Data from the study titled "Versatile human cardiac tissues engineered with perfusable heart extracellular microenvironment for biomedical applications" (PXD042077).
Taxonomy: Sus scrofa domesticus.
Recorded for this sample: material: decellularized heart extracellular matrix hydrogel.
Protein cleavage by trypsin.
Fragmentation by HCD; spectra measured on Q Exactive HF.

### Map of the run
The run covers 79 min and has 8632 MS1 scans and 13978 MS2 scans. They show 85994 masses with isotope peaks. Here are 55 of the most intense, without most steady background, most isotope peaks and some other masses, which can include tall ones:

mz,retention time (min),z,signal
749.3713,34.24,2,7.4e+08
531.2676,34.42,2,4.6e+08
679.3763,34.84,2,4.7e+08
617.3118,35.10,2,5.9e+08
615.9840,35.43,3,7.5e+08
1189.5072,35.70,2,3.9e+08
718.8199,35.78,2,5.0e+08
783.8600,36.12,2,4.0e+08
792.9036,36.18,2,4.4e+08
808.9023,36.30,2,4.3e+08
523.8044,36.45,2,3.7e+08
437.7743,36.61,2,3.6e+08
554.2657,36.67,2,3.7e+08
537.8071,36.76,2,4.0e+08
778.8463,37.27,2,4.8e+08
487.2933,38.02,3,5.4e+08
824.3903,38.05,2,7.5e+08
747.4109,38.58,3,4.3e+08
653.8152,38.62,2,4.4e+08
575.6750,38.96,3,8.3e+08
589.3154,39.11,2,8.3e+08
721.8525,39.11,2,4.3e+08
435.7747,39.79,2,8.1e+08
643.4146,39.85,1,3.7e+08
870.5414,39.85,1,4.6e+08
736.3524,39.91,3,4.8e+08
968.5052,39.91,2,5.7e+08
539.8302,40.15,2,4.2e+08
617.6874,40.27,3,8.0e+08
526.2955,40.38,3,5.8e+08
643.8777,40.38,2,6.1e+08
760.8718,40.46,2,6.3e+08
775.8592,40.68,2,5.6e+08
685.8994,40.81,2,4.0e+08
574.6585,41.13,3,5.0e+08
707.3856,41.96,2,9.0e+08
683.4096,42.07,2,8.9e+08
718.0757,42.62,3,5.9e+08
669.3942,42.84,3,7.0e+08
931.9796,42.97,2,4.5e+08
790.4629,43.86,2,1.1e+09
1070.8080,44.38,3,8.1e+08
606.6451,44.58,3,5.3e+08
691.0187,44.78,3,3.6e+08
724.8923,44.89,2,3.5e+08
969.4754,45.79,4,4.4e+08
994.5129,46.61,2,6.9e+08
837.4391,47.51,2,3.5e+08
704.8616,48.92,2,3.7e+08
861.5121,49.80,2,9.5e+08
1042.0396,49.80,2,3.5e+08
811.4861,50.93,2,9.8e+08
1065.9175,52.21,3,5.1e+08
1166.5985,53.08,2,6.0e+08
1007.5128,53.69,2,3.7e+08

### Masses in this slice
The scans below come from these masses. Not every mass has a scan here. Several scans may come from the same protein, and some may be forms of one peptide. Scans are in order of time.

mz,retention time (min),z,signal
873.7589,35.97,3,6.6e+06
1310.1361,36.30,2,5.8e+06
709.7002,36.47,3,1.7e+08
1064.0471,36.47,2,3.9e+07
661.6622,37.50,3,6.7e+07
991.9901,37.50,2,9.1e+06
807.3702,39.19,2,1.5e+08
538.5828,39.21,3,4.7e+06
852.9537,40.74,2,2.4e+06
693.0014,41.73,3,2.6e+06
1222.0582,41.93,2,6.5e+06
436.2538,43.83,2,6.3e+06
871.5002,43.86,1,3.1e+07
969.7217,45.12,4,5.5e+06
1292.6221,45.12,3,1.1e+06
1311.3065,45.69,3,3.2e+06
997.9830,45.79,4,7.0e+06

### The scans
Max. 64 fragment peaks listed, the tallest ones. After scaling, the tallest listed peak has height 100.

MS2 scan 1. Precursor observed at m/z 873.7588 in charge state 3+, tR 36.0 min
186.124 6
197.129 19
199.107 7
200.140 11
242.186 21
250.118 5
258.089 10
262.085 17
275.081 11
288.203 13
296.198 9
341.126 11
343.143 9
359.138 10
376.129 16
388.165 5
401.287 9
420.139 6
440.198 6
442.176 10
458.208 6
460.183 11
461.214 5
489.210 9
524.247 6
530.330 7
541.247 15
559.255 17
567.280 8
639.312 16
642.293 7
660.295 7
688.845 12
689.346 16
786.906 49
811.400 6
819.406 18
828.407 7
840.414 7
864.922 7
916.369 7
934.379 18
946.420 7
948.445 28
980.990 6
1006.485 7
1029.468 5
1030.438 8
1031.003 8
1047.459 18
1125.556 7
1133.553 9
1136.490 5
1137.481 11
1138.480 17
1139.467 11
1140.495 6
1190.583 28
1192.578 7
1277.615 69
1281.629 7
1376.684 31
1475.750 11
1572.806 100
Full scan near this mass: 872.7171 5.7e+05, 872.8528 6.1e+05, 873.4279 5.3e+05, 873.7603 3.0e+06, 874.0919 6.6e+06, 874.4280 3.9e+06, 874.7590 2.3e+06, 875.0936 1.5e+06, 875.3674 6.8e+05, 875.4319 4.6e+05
Ranking: {"TPC(+57.02)TVTC(+57.02)NIPVVSGK(+57.02)EC(+57.02)EEIIR": "90%"}
Annotation:
197.129: internal-PV
199.107: b2
258.089: internal-PC(+57.02)
262.085: internal-C(+57.02)T
275.081: internal-C(+57.02)N
288.203: y2
296.198: internal-PVV
341.126: b3-H2O
359.138: b3
376.129: internal-TC(+57.02)N
388.165: internal-C(+57.02)NI
401.287: y3
442.176: b4-H2O
458.208: internal-PC(+57.02)TV
460.183: b4
489.210: internal-TC(+57.02)NI
530.330: y4
541.247: b5-H2O
559.255: b5
567.280: y8²⁺
639.312: y10²⁺
642.293: b6-H2O
660.295: b6
688.845: y11²⁺
689.346: y11²⁺ isotope
786.906: y13²⁺
819.406: y6
916.369: b8-H2O
934.379: b8
948.445: y7
1030.438: b9-NH3
1031.003: y17²⁺
1047.459: b9
1133.553: y8
1190.583: y9
1277.615: y10
1376.684: y11
1475.750: y12
1572.806: y13

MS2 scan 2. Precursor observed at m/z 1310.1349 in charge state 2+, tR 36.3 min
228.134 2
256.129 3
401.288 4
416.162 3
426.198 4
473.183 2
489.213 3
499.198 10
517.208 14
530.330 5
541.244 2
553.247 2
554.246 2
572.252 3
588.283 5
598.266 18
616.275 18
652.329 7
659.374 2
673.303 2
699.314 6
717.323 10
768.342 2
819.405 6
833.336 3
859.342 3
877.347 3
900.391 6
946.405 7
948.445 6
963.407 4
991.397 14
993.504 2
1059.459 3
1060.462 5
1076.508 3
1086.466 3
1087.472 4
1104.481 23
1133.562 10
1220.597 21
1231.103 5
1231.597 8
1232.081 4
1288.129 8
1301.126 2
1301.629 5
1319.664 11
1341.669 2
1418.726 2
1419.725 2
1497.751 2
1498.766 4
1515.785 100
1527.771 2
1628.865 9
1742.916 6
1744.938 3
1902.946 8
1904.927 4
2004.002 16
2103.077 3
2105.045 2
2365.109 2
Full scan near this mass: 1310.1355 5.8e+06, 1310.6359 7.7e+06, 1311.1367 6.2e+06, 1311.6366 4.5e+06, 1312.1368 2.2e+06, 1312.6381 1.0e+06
The same neutral mass as scan 1, in a different charge state and at about the same time. A modification may sit on another residue here, which would move the fragments between the two sites. The peaks in common include that scan's y3, y4, y6 and y7.
Ranking: {"(+57.02)-TPC(+57.02)TVTC(+57.02)NIPVVSGKEC(+57.02)EEIIR": "90%"}
Annotation:
228.134: a2
256.129: b2
401.288: y3
416.162: b3
489.213: a4
499.198: b4-H2O
517.208: b4
530.330: y4
588.283: a5
598.266: b5-H2O
616.275: b5
659.374: y5
699.314: b6-H2O
717.323: b6
819.405: y6
859.342: b7-H2O
877.347: b7
948.445: y7
963.407: a8
991.397: b8
993.504: y17-H2O²⁺
1086.466: b9-H2O
1087.472: b9-H2O isotope
1104.481: b9
1133.562: y9
1220.597: y10
1231.103: y21²⁺
1231.597: y21²⁺ isotope
1301.126: parent-H2O²⁺
1301.629: parent-NH3²⁺
1319.664: y11
1418.726: y12
1419.725: y12 isotope
1498.766: y13-NH3
1515.785: y13
1628.865: y14
1742.916: y15
1902.946: y16
2004.002: y17
2103.077: y18

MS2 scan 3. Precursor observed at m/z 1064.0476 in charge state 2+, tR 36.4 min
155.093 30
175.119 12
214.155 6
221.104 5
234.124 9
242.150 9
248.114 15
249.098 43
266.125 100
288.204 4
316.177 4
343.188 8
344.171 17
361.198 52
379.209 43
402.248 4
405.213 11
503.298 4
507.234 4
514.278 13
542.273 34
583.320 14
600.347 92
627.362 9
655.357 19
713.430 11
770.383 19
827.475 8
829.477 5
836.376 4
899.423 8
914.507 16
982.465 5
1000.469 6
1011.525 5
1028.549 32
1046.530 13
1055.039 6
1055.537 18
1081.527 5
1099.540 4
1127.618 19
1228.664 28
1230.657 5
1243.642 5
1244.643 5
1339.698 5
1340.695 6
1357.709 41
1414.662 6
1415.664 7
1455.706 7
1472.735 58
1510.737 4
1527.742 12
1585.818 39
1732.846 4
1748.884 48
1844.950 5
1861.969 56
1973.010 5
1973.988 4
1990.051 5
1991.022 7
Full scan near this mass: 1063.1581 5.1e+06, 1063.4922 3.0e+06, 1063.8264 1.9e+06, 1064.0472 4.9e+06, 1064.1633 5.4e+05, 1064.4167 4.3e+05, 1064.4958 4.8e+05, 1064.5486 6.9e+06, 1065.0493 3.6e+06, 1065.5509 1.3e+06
Ranking: {"HQLYIDETVNSNIPTNLR": "99%"}
Annotation:
175.119: y1
214.155: internal-QL-CO
242.150: internal-QL
248.114: b2-H2O
249.098: b2-NH3
266.125: b2
288.204: y2
361.198: b3-H2O
379.209: b3
402.248: y3
405.213: internal-QLY
503.298: y4
514.278: a4
542.273: b4
583.320: y5-NH3
600.347: y5
627.362: a5
655.357: b5
713.430: y6
770.383: b6
827.475: y7
899.423: b7
914.507: y8
982.465: b8-H2O
1000.469: b8
1011.525: y9-NH3
1028.549: y9
1055.039: parent-H2O²⁺
1055.537: parent-NH3²⁺
1081.527: b9-H2O
1099.540: b9
1127.618: y10
1228.664: y11
1339.698: y12-H2O
1340.695: y12-H2O isotope
1357.709: y12
1414.662: b12
1415.664: b12 isotope
1455.706: y13-NH3
1472.735: y13
1527.742: b13
1585.818: y14
1748.884: y15
1844.950: y16-NH3
1861.969: y16
1973.010: y17-NH3

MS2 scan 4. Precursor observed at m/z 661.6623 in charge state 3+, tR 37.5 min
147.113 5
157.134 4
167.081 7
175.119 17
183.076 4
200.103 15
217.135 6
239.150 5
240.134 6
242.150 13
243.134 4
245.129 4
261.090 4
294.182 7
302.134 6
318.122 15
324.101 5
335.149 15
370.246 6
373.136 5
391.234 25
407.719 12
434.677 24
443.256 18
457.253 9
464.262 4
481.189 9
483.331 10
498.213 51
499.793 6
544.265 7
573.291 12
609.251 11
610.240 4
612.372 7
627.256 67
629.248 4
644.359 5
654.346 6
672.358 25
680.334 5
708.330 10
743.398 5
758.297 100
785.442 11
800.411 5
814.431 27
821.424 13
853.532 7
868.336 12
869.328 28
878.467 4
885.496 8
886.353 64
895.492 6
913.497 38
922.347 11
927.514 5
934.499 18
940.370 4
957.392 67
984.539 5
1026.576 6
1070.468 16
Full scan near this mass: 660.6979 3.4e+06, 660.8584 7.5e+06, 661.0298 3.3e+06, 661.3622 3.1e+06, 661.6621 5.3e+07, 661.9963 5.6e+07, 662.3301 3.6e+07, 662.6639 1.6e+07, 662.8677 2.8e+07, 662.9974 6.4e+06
Ranking: {"IQKLESDVLAQMEYC(+57.02)R": "99%"}
Annotation:
175.119: y1
200.103: internal-AQ
242.150: b2
243.134: internal-LE
261.090: internal-ME
302.134: internal-SDV
318.122: y2-NH3
324.101: internal-YC(+57.02)
335.149: y2
370.246: b3
407.719: b7²⁺
434.677: y6-H2O²⁺
457.253: b8²⁺
481.189: y3-NH3
483.331: b4
498.213: y3
609.251: y4-H2O
612.372: b5
627.256: y4
758.297: y5
814.431: b7
868.336: y6-H2O
869.328: y6-NH3
886.353: y6
895.492: b8-H2O
913.497: b8
940.370: y7-NH3
957.392: y7
1026.576: b9
1070.468: y8

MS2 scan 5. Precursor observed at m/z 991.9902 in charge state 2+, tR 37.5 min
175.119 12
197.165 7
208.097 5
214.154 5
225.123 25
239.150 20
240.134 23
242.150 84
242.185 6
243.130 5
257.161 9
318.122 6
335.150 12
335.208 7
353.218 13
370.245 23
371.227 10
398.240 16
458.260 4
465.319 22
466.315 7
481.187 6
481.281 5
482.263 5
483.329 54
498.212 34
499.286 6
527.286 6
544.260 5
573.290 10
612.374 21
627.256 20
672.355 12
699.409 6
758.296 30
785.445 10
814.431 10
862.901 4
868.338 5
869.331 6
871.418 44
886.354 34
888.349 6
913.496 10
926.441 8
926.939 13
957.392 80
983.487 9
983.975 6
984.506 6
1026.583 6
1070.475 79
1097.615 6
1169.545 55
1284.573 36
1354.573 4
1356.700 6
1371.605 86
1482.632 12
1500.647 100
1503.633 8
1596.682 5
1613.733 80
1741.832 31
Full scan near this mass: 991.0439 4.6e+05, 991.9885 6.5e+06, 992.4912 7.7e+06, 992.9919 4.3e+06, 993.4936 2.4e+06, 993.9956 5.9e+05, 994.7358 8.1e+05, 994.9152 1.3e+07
The same neutral mass as scan 4, in a different charge state and at about the same time. The peaks in common include scan 4's y1, y2, y3, y4, y5, y6, y7 and y8.
Ranking: {"IQKLESDVLAQMEYC(+57.02)R": "99%"}
Annotation:
175.119: y1
214.154: a2
225.123: b2-NH3
242.150: b2
242.185: internal-KL
257.161: internal-QK
318.122: y2-NH3
335.150: y2
353.218: b3-NH3
370.245: b3
371.227: internal-KLE
458.260: internal-KLES
465.319: b4-H2O
481.187: y3-NH3
483.329: b4
498.212: y3
499.286: internal-QKLE
612.374: b5
627.256: y4
699.409: b6
758.296: y5
814.431: b7
862.901: y14-NH3²⁺
868.338: y6-H2O
869.331: y6-NH3
871.418: y14²⁺
886.354: y6
913.496: b8
926.441: y15-H2O²⁺
926.939: y15-NH3²⁺
957.392: y7
1026.583: b9
1070.475: y8
1097.615: b10
1169.545: y9
1284.573: y10
1354.573: y11-NH3
1371.605: y11
1482.632: y12-H2O
1500.647: y12
1613.733: y13
1741.832: y14

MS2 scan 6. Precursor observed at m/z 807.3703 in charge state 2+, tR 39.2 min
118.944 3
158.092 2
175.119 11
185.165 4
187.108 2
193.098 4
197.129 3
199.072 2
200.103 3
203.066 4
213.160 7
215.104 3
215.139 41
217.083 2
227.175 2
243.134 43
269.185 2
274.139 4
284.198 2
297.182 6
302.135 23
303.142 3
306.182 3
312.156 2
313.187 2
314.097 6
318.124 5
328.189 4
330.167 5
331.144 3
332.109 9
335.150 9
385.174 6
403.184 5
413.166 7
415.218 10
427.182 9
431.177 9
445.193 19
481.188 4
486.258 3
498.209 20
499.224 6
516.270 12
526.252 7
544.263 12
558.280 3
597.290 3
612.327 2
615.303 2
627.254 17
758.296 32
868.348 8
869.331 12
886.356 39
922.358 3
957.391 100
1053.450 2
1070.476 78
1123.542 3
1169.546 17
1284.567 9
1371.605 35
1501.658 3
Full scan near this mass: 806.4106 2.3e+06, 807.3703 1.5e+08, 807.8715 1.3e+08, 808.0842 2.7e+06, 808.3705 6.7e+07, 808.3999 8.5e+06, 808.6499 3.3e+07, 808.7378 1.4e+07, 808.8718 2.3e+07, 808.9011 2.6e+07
Relative to scan 4, the neutral mass is about 369.24 Da lighter. Recurring here: that scan's y1, y2, y3, y4, y5, y6, y7 and y8. Moved by the same mass: that scan's b5 to 243.134 (b2 here), b7 to 445.193 (b4 here), b8 to 544.263 (b5 here).
Ranking: {"LESDVLAQMEYC(+57.02)R": "99%"}
Annotation:
158.092: y1-NH3
175.119: y1
185.165: internal-VL-CO
187.108: internal-DV-CO
199.072: internal-ES-H2O
200.103: internal-AQ
203.066: internal-SD
213.160: internal-VL
215.104: internal-DV
215.139: a2
217.083: internal-ES
243.134: b2
284.198: internal-VLA
302.135: internal-SDV
312.156: b3-H2O
313.187: internal-LAQ
314.097: internal-ESD-H2O
318.124: y2-NH3
328.189: internal-DVL
330.167: b3
331.144: internal-AQM
332.109: internal-ESD
335.150: y2
415.218: internal-SDVL
427.182: b4-H2O
431.177: internal-ESDV
445.193: b4
481.188: y3-NH3
498.209: y3
516.270: a5
526.252: b5-H2O
544.263: b5
627.254: y4
758.296: y5
868.348: y6-H2O
869.331: y6-NH3
886.356: y6
957.391: y7
1053.450: y8-NH3
1070.476: y8
1169.546: y9
1284.567: y10
1371.605: y11

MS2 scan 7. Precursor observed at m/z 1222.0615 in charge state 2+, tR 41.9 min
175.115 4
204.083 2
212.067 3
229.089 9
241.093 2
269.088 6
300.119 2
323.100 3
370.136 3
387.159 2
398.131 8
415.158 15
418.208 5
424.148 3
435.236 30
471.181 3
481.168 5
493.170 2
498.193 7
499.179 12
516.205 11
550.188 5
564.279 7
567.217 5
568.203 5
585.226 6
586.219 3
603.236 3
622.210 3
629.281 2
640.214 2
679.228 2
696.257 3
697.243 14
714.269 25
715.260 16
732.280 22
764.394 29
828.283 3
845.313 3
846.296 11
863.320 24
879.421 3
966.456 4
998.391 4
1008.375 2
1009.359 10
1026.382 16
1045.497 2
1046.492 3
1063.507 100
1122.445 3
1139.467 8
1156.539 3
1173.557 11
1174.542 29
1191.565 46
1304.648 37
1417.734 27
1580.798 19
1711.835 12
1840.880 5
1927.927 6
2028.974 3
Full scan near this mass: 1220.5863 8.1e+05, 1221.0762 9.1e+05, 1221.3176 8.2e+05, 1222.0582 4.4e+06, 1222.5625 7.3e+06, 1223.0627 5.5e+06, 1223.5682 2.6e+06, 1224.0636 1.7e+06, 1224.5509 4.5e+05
Ranking: {"(+57.02)-NGGETSEMYLIQPSDSIEPYR": "20%", "NGGE(+57.02)TSEMYLIQPSDSIEPYR": "10%", "none of these": "70%"}
Too few site-determining ions to place the modification firmly.
Annotation, taking the likeliest candidate:
212.067: b2-NH3
269.088: b3-NH3
300.119: internal-PSD
398.131: b4-NH3
415.158: b4
418.208: y3-NH3
435.236: y3
498.193: b5-H2O
499.179: b5-NH3
516.205: b5
564.279: y4
585.226: b6-H2O
603.236: b6
629.281: internal-PSDSIE
714.269: b7-H2O
715.260: b7-NH3
732.280: b7
764.394: y6
845.313: b8-H2O
846.296: b8-NH3
863.320: b8
879.421: y7
966.456: y8
998.391: a9
1008.375: b9-H2O
1009.359: b9-NH3
1026.382: b9
1045.497: y9-H2O
1063.507: y9
1122.445: b10-NH3
1139.467: b10
1173.557: y10-H2O
1174.542: y10-NH3
1191.565: y10
1304.648: y11
1417.734: y12
1580.798: y13
1711.835: y14
1840.880: y15
1927.927: y16
2028.974: y17

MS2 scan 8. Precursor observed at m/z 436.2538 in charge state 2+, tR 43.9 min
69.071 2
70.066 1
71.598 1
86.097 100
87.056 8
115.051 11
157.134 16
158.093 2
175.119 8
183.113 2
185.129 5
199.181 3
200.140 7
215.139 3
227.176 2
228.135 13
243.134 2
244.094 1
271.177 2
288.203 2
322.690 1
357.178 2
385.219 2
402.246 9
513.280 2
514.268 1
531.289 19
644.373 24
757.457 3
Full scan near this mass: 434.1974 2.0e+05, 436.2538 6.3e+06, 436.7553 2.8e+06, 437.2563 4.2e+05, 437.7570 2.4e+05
Ranking: {"(+43.01)-AILENLR": "90%"}
Annotation:
86.097: imm L/I
87.056: a1
115.051: b1
158.093: y1-NH3
175.119: y1
199.181: internal-IL-CO
200.140: a2
215.139: internal-LE-CO
227.176: internal-IL
228.135: b2
243.134: internal-LE
244.094: internal-EN
271.177: y2-NH3
288.203: y2
322.690: y5²⁺
357.178: internal-LEN
385.219: y3-NH3
402.246: y3
513.280: y4-H2O
514.268: y4-NH3
531.289: y4
644.373: y5
757.457: y6

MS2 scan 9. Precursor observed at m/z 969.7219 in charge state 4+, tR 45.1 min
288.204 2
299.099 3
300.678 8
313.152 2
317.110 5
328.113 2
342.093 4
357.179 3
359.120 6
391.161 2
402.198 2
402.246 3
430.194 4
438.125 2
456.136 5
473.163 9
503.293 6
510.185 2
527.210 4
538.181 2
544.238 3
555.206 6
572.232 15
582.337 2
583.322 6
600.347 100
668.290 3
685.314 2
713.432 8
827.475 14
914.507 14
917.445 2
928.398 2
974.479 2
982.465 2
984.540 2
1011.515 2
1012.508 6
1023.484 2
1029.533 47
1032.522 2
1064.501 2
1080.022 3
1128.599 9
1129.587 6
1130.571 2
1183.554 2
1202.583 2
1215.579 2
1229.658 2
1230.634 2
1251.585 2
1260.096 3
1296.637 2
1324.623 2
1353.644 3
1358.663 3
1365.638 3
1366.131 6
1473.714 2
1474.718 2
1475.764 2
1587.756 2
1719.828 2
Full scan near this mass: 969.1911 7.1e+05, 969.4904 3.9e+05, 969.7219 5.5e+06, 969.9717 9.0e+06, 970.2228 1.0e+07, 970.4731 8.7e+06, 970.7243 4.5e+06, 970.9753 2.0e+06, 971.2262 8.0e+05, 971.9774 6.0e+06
Relative to scan 3, this peptide measures about 1748.78 Da heavier. Shared peaks include that scan's y2, y3, y4, y5, y6, y7 and y8.
Ranking: {"DNENVINEFSSELEKHQLYIDETVN(+0.98)SNIPTNLR": "99%"}
Annotation:
288.204: y2
299.099: internal-N(+0.98)SN-H2O
300.678: y5²⁺
313.152: internal-PTN
317.110: internal-N(+0.98)SN
342.093: b3-NH3
357.179: internal-INE
359.120: b3
391.161: internal-NEF
402.246: y3
430.194: internal-N(+0.98)SNI
456.136: b4-NH3
473.163: b4
503.293: y4
544.238: a5
555.206: b5-NH3
572.232: b5
582.337: y5-H2O
583.322: y5-NH3
600.347: y5
668.290: b6-NH3
685.314: b6
713.432: y6
827.475: y7
914.507: y8
928.398: b8
1011.515: y9-H2O
1012.508: y9-NH3
1029.533: y9
1128.599: y10
1229.658: y11
1365.638: b23-H2O²⁺
1366.131: b23-NH3²⁺
1473.714: y13
1474.718: y13 isotope
1587.756: y27-NH3²⁺

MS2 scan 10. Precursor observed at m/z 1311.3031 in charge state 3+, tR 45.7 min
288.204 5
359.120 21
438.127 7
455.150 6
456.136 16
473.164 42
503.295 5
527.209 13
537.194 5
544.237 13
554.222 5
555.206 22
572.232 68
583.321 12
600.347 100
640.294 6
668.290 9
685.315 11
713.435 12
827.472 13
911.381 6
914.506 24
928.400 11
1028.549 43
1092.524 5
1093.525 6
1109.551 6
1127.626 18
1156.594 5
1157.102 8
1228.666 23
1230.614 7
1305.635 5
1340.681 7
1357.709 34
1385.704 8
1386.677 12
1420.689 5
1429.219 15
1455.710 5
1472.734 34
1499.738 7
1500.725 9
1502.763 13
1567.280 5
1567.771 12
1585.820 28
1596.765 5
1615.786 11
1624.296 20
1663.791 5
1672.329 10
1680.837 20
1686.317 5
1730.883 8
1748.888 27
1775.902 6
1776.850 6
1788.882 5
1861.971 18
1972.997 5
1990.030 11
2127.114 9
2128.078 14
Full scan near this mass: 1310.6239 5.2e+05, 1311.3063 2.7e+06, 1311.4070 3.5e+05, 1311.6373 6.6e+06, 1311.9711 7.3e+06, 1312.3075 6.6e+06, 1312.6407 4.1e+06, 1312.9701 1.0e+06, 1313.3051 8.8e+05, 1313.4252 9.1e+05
Relative to scan 9, the neutral mass is about 56.03 Da heavier. Recurring here: scan 9's b6, b8, y2, y4, y5, y6, y7 and y8.
Ranking: {"DNENVINEFSSELEKH(+57.02)QLYIDETVNSNIPTNLR": "55%", "DNENVINEFSSELEK(+57.02)HQLYIDETVNSNIPTNLR": "15%", "none of these": "30%"}
Too few site-determining ions to place the modification firmly.
Annotation, taking the likeliest candidate:
288.204: y2
359.120: b3
455.150: b4-H2O
456.136: b4-NH3
473.164: b4
503.295: y4
544.237: a5
554.222: b5-H2O
555.206: b5-NH3
572.232: b5
583.321: y5-NH3
600.347: y5
668.290: b6-NH3
685.315: b6
713.435: y6
827.472: y7
911.381: b8-NH3
914.506: y8
928.400: b8
1028.549: y9
1092.524: b18²⁺
1127.626: y10
1156.594: y19²⁺
1157.102: y19²⁺ isotope
1228.666: y11
1305.635: parent-NH3³⁺
1340.681: y12-NH3
1357.709: y12
1385.704: y23²⁺
1429.219: y24²⁺
1455.710: y13-NH3
1472.734: y13
1502.763: y25²⁺
1567.280: y26²⁺
1567.771: y26²⁺ isotope
1585.820: y14
1615.786: y27-NH3²⁺
1624.296: y27²⁺
1672.329: y28-NH3²⁺
1680.837: y28²⁺
1730.883: y15-H2O
1748.888: y15
1861.971: y16
1972.997: y17-NH3
1990.030: y17

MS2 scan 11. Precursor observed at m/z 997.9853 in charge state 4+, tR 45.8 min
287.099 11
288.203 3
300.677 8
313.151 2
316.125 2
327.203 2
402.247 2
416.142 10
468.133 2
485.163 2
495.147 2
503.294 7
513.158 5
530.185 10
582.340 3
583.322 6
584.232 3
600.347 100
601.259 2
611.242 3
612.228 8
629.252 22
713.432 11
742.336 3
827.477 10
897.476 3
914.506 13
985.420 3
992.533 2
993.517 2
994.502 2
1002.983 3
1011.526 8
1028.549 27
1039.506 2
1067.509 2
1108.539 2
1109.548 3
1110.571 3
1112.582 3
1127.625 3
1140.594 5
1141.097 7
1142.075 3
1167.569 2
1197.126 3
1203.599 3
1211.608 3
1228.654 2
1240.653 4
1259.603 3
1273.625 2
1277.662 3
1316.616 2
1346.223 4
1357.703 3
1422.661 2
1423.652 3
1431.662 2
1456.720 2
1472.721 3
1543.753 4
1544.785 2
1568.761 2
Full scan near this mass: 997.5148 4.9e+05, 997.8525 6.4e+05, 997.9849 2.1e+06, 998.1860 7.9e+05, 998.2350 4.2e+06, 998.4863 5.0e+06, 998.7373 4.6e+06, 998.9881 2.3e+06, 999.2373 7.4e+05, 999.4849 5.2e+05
Ranking: {"DNENVINEFSSELEK(+114.03)HQLYIDETVNSNIPTNLR": "30%", "none of these": "70%"}
Annotation:
288.203: y2
300.677: y5²⁺
313.151: internal-PTN
316.125: internal-NSN
327.203: internal-NVI
402.247: y3
503.294: y4
582.340: y5-H2O
583.322: y5-NH3
600.347: y5
713.432: y6
827.477: y7
897.476: y8-NH3
914.506: y8
1011.526: y9-NH3
1028.549: y9
1127.625: y10
1228.654: y11
1316.616: b21²⁺
1357.703: y12
1422.661: b23-H2O²⁺
1431.662: b23²⁺
1472.721: y13

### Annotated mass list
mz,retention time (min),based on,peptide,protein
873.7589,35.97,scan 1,TPC(+57.02)TVTC(+57.02)NIPVVSGK(+57.02)EC(+57.02)EEIIR,Fibrinogen beta chain (A0A480TMT6)
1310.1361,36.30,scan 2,(+57.02)-TPC(+57.02)TVTC(+57.02)NIPVVSGKEC(+57.02)EEIIR,Fibrinogen beta chain (A0A480TMT6)
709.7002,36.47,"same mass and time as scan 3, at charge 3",HQLYIDETVNSNIPTNLR,Fibrinogen beta chain (A0A480TMT6)
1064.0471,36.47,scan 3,HQLYIDETVNSNIPTNLR,Fibrinogen beta chain (A0A480TMT6)
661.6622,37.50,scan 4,IQKLESDVLAQMEYC(+57.02)R,Fibrinogen beta chain (A0A480TMT6)
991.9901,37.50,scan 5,IQKLESDVLAQMEYC(+57.02)R,Fibrinogen beta chain (A0A480TMT6)
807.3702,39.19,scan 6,LESDVLAQMEYC(+57.02)R,Fibrinogen beta chain (A0A480TMT6)
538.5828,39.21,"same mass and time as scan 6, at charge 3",LESDVLAQMEYC(+57.02)R,Fibrinogen beta chain (A0A480TMT6)
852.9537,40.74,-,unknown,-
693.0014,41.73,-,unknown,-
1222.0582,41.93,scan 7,(+57.02)-NGGETSEMYLIQPSDSIEPYR (only a guess),"Fibrinogen beta chain (A0A480TMT6), if the peptide is right"
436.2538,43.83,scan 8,(+43.01)-AILENLR,Fibrinogen beta chain (A0A480TMT6)
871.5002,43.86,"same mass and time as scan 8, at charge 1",(+43.01)-AILENLR,Fibrinogen beta chain (A0A480TMT6)
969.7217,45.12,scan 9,DNENVINEFSSELEKHQLYIDETVN(+0.98)SNIPTNLR,Fibrinogen beta chain (A0A480TMT6)
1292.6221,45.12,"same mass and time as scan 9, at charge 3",DNENVINEFSSELEKHQLYIDETVN(+0.98)SNIPTNLR,Fibrinogen beta chain (A0A480TMT6)
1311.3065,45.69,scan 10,DNENVINEFSSELEKH(+57.02)QLYIDETVNSNIPTNLR (uncertain),"Fibrinogen beta chain (A0A480TMT6), if the peptide is right"
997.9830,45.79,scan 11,DNENVINEFSSELEK(+114.03)HQLYIDETVNSNIPTNLR (only a guess),"Fibrinogen beta chain (A0A480TMT6), if the peptide is right"

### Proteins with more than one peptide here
- Scans 1, 2, 3, 4, 5, 6, 8 and 9: 6 peptides of Fibrinogen beta chain (A0A480TMT6). These scans cover residues 168-200, 204-210 and 213-250 of its 495 residues. Scans 7, 10 and 11 may belong here too.